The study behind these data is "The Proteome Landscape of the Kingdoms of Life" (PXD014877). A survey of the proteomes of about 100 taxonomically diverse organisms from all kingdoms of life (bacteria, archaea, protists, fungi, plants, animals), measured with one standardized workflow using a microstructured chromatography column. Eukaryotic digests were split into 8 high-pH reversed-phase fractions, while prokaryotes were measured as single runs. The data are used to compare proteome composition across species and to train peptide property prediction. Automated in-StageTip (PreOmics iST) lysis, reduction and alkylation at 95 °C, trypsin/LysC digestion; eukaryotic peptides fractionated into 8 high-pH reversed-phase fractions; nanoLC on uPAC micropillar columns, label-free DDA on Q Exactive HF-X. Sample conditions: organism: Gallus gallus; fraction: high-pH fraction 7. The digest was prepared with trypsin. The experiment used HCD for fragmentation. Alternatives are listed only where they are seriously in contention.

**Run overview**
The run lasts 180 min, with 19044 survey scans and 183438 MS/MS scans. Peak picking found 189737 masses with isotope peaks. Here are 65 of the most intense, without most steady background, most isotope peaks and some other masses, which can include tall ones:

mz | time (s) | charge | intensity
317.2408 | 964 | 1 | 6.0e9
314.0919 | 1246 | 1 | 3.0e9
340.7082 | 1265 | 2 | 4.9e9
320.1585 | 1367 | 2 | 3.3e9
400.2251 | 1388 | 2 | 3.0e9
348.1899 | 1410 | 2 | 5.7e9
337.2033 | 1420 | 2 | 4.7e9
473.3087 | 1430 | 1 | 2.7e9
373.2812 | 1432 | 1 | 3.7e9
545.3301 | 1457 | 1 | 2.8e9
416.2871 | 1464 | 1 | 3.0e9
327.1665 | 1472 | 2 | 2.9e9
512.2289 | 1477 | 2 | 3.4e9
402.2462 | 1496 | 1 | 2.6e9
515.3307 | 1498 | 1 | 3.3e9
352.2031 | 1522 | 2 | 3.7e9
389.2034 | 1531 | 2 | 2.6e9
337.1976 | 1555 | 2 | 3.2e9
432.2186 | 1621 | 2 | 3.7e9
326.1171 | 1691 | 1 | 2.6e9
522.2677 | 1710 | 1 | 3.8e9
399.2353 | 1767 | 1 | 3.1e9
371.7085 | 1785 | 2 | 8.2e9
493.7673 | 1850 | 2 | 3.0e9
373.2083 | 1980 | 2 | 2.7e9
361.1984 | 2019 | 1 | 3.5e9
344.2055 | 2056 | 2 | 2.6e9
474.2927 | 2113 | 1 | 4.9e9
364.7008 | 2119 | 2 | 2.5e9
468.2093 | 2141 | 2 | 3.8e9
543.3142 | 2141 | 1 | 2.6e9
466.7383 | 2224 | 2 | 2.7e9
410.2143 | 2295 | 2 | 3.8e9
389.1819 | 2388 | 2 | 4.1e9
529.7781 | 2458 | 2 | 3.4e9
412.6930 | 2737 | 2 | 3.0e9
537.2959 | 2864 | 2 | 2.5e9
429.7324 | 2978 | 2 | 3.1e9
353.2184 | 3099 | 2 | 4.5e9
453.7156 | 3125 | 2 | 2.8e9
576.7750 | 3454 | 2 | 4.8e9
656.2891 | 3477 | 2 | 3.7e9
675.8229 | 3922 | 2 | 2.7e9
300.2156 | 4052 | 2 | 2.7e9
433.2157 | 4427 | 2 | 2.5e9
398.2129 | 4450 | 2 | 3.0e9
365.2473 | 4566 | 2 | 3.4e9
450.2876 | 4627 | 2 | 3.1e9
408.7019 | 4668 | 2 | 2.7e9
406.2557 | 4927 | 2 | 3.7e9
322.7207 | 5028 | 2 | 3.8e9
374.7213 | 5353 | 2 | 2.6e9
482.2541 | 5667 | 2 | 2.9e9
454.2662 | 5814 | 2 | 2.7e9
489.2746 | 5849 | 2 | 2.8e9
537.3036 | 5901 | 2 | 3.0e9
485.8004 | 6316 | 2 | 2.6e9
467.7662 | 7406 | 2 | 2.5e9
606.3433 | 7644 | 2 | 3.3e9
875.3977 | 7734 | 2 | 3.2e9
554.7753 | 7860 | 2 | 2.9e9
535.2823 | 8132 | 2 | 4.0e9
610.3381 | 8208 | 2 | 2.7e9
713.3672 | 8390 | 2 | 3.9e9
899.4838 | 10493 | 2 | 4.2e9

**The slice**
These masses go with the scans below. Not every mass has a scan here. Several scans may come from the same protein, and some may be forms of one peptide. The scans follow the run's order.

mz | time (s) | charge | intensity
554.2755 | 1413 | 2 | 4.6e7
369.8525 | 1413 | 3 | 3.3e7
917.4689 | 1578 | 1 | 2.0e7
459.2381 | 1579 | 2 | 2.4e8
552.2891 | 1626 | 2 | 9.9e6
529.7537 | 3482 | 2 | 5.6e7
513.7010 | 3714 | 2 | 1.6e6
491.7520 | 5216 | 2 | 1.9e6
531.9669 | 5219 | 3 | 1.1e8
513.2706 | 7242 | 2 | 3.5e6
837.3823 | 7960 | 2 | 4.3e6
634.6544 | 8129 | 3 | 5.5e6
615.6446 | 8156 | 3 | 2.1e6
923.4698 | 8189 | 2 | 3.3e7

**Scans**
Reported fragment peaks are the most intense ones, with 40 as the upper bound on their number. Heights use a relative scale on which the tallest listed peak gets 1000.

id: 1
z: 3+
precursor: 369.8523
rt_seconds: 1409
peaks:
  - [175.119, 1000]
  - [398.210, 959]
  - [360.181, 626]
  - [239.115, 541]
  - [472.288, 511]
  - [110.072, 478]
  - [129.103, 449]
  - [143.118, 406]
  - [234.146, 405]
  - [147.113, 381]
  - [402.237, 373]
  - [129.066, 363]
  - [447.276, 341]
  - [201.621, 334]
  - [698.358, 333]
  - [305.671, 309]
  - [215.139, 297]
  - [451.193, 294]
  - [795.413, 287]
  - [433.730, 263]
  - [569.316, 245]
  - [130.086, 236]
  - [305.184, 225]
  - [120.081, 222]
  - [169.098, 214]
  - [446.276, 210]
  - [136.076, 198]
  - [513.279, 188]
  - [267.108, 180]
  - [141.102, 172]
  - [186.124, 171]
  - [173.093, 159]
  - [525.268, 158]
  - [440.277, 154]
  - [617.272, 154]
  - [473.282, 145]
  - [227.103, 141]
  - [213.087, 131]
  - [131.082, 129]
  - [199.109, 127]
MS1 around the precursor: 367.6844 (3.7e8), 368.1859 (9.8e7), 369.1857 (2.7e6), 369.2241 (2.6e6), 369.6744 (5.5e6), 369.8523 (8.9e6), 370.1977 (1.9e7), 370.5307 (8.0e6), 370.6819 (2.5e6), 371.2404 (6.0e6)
Top hit: THPDPSAPASK
Probability: 0.99
Close rivals: none in contention
From: Medium-chain specific acyl-CoA dehydrogenase, mitochondrial (LOC121108947, A0A8V0X6C0)
Fragment matches:
Imm-H	110.072
y1-H2O+	129.103
y1-NH3+	130.086
y1+	147.113
y4++	201.621
y2+	234.146
b2+	239.115
y3+	305.184
y4+	402.237
b4+	451.193
b6-H2O+	617.272

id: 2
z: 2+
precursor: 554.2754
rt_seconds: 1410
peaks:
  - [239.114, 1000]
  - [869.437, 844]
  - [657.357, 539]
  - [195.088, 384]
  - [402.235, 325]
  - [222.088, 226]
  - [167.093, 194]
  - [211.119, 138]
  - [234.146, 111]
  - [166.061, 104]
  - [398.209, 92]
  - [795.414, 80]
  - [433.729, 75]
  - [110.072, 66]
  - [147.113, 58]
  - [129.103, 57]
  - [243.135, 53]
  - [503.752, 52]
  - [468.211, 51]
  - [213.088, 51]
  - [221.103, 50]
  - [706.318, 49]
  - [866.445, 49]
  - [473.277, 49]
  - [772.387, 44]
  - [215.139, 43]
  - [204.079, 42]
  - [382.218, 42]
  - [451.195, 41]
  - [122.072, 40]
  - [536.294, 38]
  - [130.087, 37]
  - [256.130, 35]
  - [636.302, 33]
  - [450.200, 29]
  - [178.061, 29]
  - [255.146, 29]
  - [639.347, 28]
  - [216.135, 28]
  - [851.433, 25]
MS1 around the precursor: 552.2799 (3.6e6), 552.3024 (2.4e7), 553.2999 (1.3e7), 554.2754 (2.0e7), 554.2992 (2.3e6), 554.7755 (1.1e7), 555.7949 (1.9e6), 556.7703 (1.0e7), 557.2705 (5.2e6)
Same neutral mass as scan 1, at another charge and at about the same time. Recurring here: scan 1's b2+, b4+, y1+, y2+ and y4+.
Top hit: THPDPSAPASK
Probability: 0.99
Close rivals: none in contention
From: Medium-chain specific acyl-CoA dehydrogenase, mitochondrial (LOC121108947, A0A8V0X6C0)
Fragment matches:
Imm-H	110.072
y1-H2O+	129.103
y1-NH3+	130.087
y1+	147.113
a2+	211.119
internal PD	213.088
y2-H2O+	216.135
b2-H2O+	221.103
y2+	234.146
b2+	239.114
internal PSA	256.130
y4+	402.235
b4+	451.195
internal PDPSA	468.211
y5+	473.277
y10++	503.752
y7-H2O+	639.347
y7+	657.357
b7+	706.318
y8+	772.387
y9-H2O+	851.433
y9+	869.437

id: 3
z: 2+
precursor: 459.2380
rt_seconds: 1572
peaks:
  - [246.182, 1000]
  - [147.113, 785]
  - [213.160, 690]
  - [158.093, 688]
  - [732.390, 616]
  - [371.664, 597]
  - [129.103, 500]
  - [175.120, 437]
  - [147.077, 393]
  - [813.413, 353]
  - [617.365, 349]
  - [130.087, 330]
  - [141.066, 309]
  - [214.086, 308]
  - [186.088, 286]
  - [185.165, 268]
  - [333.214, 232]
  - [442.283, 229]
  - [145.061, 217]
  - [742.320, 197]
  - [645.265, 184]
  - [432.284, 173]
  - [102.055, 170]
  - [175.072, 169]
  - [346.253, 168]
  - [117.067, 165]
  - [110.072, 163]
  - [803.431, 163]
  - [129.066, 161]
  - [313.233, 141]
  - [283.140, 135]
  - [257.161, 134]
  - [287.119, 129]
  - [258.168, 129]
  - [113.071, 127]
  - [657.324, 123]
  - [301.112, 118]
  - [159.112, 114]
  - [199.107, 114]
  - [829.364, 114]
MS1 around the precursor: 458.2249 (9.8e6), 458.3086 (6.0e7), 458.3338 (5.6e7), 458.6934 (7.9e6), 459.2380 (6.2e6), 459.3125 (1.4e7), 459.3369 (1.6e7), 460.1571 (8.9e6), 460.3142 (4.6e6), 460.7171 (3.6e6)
Top hit: NADGQVSVK
Probability: 0.99
Close rivals: none in contention
From: Costars family protein ABRACL (ABRACL, A0A8V0XR28)
Fragment matches:
y1-H2O+	129.103
y1-NH3+	130.087
y1+	147.113
a2+	158.093
b2+	186.088
y2+	246.182
b3+	301.112
y3+	333.214
y4+	432.284
y6+	617.365
y7+	732.390
y8+	803.431

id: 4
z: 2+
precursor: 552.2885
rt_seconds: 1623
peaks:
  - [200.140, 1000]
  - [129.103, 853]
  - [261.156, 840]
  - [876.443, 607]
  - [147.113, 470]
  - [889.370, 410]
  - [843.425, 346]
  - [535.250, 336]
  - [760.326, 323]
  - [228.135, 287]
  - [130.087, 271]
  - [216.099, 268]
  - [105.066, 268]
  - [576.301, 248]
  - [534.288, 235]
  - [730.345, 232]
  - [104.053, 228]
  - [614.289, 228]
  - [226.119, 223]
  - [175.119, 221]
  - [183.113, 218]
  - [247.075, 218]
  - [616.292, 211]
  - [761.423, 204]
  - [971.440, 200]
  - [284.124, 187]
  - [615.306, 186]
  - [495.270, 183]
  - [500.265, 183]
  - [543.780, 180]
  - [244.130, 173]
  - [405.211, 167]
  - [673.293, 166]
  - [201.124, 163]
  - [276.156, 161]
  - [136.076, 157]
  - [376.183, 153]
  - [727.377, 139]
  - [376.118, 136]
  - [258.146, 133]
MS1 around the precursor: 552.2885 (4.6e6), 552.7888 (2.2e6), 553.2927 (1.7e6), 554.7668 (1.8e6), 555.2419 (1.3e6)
Top hit: no confident match

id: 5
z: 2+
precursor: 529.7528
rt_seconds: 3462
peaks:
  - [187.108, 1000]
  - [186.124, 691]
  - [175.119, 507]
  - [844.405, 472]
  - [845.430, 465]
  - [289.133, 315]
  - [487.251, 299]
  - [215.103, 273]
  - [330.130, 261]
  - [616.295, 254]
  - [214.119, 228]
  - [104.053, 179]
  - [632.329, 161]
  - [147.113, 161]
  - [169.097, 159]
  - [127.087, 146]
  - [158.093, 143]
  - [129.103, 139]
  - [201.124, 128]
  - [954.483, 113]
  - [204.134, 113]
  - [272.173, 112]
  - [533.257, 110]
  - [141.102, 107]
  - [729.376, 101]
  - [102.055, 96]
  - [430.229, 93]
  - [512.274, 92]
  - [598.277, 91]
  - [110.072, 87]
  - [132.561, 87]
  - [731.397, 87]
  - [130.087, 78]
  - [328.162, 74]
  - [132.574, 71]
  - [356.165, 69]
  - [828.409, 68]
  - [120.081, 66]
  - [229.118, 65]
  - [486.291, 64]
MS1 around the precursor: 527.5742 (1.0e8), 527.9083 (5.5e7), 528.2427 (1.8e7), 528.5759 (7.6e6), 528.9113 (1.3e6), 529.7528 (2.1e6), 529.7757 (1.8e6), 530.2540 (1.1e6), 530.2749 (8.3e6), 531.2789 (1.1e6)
Top hit: DVDIEGPEGK
Probability: 0.99
Close rivals: none in contention
From: AHNAK nucleoprotein (AHNAK, A0ABB5UP96, Sus scrofa)
Fragment matches:
Imm-E	102.055
y1-H2O+	129.103
y1-NH3+	130.087
y1+	147.113
y2-H2O+	186.124
a2+	187.108
internal DI-CO	201.124
y2+	204.134
b2+	215.103
internal DI	229.118
b3+	330.130
y4+	430.229
y5+	487.251
y6+	616.295
y7+	729.376
y8+	844.405

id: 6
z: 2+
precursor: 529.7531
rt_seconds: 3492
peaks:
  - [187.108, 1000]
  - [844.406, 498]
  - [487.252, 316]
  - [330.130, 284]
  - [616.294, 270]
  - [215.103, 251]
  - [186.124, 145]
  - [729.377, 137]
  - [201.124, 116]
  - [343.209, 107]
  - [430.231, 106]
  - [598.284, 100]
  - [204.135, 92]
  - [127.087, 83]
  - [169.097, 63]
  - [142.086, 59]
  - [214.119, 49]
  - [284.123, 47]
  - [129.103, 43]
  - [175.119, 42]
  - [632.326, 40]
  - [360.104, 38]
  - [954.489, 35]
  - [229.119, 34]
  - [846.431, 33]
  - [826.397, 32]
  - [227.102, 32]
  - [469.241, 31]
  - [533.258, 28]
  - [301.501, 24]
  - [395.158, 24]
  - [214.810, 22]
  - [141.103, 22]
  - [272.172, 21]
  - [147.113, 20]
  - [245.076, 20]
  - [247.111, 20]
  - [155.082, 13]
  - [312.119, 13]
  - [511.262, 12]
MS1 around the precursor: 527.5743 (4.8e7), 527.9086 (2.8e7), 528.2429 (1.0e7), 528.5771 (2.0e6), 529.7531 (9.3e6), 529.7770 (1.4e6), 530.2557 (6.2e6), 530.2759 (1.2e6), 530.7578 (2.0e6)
Same precursor as scan 5. The peaks in common include scan 5's b3+, y1+, y2+, y4+, y5+, y6+, y7+ and y8+.
Top hit: DVDIEGPEGK
Probability: 0.99
Close rivals: none in contention
From: AHNAK nucleoprotein (AHNAK, A0ABB5UP96, Sus scrofa)
Fragment matches:
internal GP-CO	127.087
y1-H2O+	129.103
y1+	147.113
internal GP	155.082
y2-H2O+	186.124
a2+	187.108
internal DI-CO	201.124
y2+	204.135
b2+	215.103
internal PE	227.102
internal DI	229.119
internal EGP	284.123
b3-H2O+	312.119
b3+	330.130
y4+	430.231
y5-H2O+	469.241
y5+	487.252
y6-H2O+	598.284
y6+	616.294
y7+	729.377
y8-H2O+	826.397
y8+	844.406

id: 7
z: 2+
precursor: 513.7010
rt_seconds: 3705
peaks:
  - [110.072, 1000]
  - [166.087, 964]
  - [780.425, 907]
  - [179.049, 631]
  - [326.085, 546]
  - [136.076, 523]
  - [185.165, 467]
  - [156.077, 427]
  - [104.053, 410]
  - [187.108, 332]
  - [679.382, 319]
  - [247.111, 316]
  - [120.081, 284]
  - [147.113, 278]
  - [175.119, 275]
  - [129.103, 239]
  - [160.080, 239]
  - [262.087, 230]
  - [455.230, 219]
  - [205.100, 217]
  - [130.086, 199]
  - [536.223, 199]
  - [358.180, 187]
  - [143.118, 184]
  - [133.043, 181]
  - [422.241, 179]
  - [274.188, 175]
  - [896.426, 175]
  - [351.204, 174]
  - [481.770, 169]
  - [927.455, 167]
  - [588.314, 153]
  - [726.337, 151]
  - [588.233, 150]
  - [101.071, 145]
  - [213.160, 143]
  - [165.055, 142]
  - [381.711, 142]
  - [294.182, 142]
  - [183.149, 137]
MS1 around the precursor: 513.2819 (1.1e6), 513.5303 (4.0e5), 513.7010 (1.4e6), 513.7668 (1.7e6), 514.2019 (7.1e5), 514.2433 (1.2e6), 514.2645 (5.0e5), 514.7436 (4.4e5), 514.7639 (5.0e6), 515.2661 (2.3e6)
Top hit: MTEEPIM[+15.9949]C[+57.0215]
Probability: 0.98
Close rivals: none in contention
From: Medium-chain specific acyl-CoA dehydrogenase, mitochondrial (LOC121108947, A0A8V0X6C0)
Fragment matches:
Imm-M	104.053
Imm-C(cam)	133.043
y1+	179.049
a2+	205.100
y2-CH4SO+	262.087
y2+	326.085
y4+	536.223
b5+	588.233

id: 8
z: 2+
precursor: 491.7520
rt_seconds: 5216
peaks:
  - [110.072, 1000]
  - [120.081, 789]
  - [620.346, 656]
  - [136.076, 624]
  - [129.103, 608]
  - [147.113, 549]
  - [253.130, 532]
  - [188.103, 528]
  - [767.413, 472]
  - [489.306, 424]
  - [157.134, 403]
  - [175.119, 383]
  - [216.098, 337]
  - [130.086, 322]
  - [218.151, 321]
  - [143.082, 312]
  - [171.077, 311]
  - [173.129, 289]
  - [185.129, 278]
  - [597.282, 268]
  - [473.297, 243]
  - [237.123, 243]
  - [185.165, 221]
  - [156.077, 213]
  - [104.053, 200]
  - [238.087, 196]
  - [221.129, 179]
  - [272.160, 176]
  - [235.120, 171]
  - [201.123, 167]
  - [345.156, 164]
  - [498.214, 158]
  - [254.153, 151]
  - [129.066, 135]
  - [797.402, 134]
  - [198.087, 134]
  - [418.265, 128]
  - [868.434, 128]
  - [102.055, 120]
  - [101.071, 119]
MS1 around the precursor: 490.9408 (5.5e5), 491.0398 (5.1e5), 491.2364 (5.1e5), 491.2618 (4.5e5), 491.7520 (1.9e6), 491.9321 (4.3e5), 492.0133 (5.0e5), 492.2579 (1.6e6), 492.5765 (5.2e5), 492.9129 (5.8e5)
Top hit: NTFMASIAK
Probability: 0.90
Close rivals: none in contention
From: Medium-chain specific acyl-CoA dehydrogenase, mitochondrial (LOC121108947, A0A8V0X6C0)
Fragment matches:
Imm-M	104.053
Imm-F	120.081
y1-H2O+	129.103
y1-NH3+	130.086
y1+	147.113
internal IA-CO	157.134
internal IA	185.129
a2+	188.103
b2-H2O+	198.087
y2-NH3+	201.123
b2+	216.098
y2+	218.151
internal ASI	272.160
b3-H2O+	345.156
y4+	418.265
y5+	489.306
y6+	620.346
y7+	767.413

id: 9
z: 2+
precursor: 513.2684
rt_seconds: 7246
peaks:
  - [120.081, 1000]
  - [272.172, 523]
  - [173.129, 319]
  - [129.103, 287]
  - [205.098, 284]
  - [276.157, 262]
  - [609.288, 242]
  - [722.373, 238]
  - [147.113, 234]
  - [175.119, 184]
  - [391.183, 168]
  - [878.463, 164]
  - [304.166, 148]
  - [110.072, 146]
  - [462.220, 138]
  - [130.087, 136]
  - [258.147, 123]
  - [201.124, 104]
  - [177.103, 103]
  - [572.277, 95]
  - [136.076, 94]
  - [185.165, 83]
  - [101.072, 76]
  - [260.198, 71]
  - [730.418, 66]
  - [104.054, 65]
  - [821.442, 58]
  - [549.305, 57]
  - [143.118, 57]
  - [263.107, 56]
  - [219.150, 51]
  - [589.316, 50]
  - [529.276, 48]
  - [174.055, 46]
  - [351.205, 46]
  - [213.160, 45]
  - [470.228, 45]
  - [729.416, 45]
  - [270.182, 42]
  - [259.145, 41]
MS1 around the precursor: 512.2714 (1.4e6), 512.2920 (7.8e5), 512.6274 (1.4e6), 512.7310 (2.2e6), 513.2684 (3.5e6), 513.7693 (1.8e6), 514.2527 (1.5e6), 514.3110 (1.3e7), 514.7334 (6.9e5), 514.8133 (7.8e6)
Top hit: FGVLFADEK
Probability: 0.99
Close rivals: none in contention
From: Costars family protein ABRACL (ABRACL, A0A8V0XR28)
Fragment matches:
Imm-F	120.081
y1-H2O+	129.103
y1-NH3+	130.087
y1+	147.113
a2+	177.103
internal VL-CO	185.165
b2+	205.098
internal VL	213.160
y2-H2O+	258.147
internal GVL	270.182
y2+	276.157
b3+	304.166
y3+	391.183
y4+	462.220
y5+	609.288
y6+	722.373
y7+	821.442
y8+	878.463

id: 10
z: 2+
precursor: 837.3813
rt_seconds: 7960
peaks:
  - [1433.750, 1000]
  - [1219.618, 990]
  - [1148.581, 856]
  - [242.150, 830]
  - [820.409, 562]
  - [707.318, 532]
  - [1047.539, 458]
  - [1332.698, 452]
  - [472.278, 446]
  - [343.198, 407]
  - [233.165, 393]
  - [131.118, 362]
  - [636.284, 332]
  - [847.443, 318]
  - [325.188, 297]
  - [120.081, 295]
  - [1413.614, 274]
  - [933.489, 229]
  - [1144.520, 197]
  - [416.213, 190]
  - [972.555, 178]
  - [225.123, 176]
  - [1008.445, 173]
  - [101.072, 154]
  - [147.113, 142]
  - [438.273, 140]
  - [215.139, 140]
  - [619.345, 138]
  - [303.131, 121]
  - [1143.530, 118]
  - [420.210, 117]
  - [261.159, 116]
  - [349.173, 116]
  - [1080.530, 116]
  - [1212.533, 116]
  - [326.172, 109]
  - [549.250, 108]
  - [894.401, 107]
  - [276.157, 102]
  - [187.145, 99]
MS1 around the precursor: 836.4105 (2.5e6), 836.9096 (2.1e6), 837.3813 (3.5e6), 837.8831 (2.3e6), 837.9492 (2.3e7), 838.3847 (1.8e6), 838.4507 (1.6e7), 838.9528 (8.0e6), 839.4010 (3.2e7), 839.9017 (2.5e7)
Top hit: IFGGSGFNC[+57.0215]DFPVEK
Probability: 0.99
Close rivals: none in contention
From: Medium-chain specific acyl-CoA dehydrogenase, mitochondrial (LOC121108947, A0A8V0X6C0)
Fragment matches:
Imm-F	120.081
y1+	147.113
a2+	233.165
b2+	261.159
y2+	276.157
internal PVE	326.172
y4+	472.278
y5+	619.345
y13++	707.318
y7+	894.401
y8+	1008.445
y10+	1212.533
y13+	1413.614

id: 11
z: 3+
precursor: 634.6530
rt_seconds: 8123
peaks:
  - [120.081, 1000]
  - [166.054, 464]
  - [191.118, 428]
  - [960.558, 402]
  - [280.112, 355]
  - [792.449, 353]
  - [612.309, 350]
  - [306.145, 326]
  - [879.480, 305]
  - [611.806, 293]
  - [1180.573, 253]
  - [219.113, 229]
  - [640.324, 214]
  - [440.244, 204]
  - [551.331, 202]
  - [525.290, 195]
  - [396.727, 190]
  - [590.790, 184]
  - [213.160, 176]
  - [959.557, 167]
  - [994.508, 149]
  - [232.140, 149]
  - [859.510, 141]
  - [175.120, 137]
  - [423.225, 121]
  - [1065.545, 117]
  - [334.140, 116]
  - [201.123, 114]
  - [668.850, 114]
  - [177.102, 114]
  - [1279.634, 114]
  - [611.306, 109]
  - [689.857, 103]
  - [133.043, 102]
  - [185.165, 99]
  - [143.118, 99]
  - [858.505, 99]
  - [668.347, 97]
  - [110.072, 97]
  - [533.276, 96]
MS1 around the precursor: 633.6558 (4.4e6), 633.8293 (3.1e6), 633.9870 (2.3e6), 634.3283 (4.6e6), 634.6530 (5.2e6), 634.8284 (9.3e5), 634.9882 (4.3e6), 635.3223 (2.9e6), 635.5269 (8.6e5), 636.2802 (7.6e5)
Top hit: AFTGFVVDADSPGIH[+57.0215]VGR
Probability: 0.75
Close rivals: something else [0.25]
From: Medium-chain specific acyl-CoA dehydrogenase, mitochondrial (LOC121108947, A0A8V0X6C0), if the peptide is right
Fragment matches:
Imm-H	110.072
Imm-F	120.081
y1+	175.120
a2+	191.118
b2+	219.113
y2+	232.140
internal FTG	306.145
y7++	396.727
y8++	440.244
y4+	525.290
y10++	533.276
y11++	590.790
y12++	640.324
y13++	689.857
y7+	792.449
y8+	879.480
y9+	994.508
y10+	1065.545
y11+	1180.573
y12+	1279.634

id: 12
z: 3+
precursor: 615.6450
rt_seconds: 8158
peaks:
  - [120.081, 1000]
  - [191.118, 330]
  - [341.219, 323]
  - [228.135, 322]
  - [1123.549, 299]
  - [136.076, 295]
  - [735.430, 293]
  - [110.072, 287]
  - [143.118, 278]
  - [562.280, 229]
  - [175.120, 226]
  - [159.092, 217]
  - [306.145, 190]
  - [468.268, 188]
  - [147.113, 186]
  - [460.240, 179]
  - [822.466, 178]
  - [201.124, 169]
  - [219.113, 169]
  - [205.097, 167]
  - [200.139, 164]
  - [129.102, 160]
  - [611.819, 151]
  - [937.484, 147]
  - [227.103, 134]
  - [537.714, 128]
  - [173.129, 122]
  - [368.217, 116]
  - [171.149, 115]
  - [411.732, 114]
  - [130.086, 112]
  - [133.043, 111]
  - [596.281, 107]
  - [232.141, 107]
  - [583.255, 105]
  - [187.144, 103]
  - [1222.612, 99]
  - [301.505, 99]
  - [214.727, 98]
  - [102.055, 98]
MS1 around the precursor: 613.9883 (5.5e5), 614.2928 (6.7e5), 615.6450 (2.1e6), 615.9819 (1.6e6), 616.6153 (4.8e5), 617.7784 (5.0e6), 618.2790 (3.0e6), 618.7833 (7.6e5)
Top hit: AFTGFVVDADSPGIHVGR
Probability: 0.99
Close rivals: none in contention
From: Medium-chain specific acyl-CoA dehydrogenase, mitochondrial (LOC121108947, A0A8V0X6C0)
Fragment matches:
Imm-H	110.072
Imm-F	120.081
y1+	175.120
a2+	191.118
internal GF	205.097
b2+	219.113
y2+	232.141
internal FTG	306.145
y7++	368.217
y8++	411.732
y9-H2O++	460.240
y4+	468.268
y11++	562.280
y12++	611.819
y7+	735.430
y8+	822.466
y9+	937.484
y11+	1123.549
y12+	1222.612

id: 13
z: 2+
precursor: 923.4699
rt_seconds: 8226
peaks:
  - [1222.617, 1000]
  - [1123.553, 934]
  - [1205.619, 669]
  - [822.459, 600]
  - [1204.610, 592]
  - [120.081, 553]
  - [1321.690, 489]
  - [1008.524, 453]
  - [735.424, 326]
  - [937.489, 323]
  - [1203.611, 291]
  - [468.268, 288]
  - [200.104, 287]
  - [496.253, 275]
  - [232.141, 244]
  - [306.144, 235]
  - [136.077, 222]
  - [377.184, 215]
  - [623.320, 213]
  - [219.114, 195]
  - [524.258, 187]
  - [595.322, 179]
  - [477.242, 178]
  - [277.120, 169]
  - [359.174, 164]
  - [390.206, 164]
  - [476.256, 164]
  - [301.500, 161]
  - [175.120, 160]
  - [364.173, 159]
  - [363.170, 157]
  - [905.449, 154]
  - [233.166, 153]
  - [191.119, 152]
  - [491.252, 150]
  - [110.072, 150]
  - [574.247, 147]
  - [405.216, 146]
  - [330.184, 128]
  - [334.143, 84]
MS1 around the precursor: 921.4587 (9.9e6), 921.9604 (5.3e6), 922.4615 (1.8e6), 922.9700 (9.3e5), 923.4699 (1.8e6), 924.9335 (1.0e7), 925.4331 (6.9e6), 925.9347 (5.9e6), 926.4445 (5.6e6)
Top hit: AFTGFVVDADSPGIHVGR via the M+1 peak
Probability: 0.99
Close rivals: none in contention
From: Medium-chain specific acyl-CoA dehydrogenase, mitochondrial (LOC121108947, A0A8V0X6C0)
Fragment matches:
Imm-H	110.072
Imm-F	120.081
y1+	175.120
a2+	191.119
b2+	219.114
y2+	232.141
internal FTG	306.144
b4-H2O+	359.174
b4+	377.184
internal TGFV	405.216
y4+	468.268
y10-NH3++	496.253
b5+	524.258
a6+	595.322
b6+	623.320
y7+	735.424
y8+	822.459
y9+	937.489
y10+	1008.524
y11+	1123.553
y12-H2O+	1204.610
y12-H2O+ isotope	1205.619
y12+	1222.617
y13+	1321.690

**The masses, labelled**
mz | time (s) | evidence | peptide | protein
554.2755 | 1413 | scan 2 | THPDPSAPASK | Medium-chain specific acyl-CoA dehydrogenase, mitochondrial (A0A8V0X6C0)
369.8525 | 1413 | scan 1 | THPDPSAPASK | Medium-chain specific acyl-CoA dehydrogenase, mitochondrial (A0A8V0X6C0)
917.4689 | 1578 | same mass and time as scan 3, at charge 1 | NADGQVSVK | ABRACL
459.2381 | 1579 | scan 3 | NADGQVSVK | ABRACL
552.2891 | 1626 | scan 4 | unassigned | -
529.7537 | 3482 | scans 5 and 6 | DVDIEGPEGK | AHNAK
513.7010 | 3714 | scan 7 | MTEEPIM[+15.9949]C[+57.0215] | Medium-chain specific acyl-CoA dehydrogenase, mitochondrial (A0A8V0X6C0)
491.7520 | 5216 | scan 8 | NTFMASIAK | Medium-chain specific acyl-CoA dehydrogenase, mitochondrial (A0A8V0X6C0)
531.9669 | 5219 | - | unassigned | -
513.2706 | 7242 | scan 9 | FGVLFADEK | ABRACL
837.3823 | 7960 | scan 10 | IFGGSGFNC[+57.0215]DFPVEK | Medium-chain specific acyl-CoA dehydrogenase, mitochondrial (A0A8V0X6C0)
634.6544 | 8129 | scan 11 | AFTGFVVDADSPGIH[+57.0215]VGR (uncertain) | Medium-chain specific acyl-CoA dehydrogenase, mitochondrial (A0A8V0X6C0), if the peptide is right
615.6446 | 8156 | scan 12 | AFTGFVVDADSPGIHVGR | Medium-chain specific acyl-CoA dehydrogenase, mitochondrial (A0A8V0X6C0)
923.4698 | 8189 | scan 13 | AFTGFVVDADSPGIHVGR via the M+1 peak | Medium-chain specific acyl-CoA dehydrogenase, mitochondrial (A0A8V0X6C0)

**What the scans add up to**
- Scans 1, 2, 7, 8, 10, 12 and 13: 5 peptides of Medium-chain specific acyl-CoA dehydrogenase, mitochondrial (LOC121108947, A0A8V0X6C0). These scans cover residues 94-101, 152-180, 294-302 and 309-323 of its 359 residues. Scan 11 may belong here too.
- Scans 3 and 9: 2 peptides of Costars family protein ABRACL (ABRACL, A0A8V0XR28). These scans cover residues 34-51 of its 94 residues.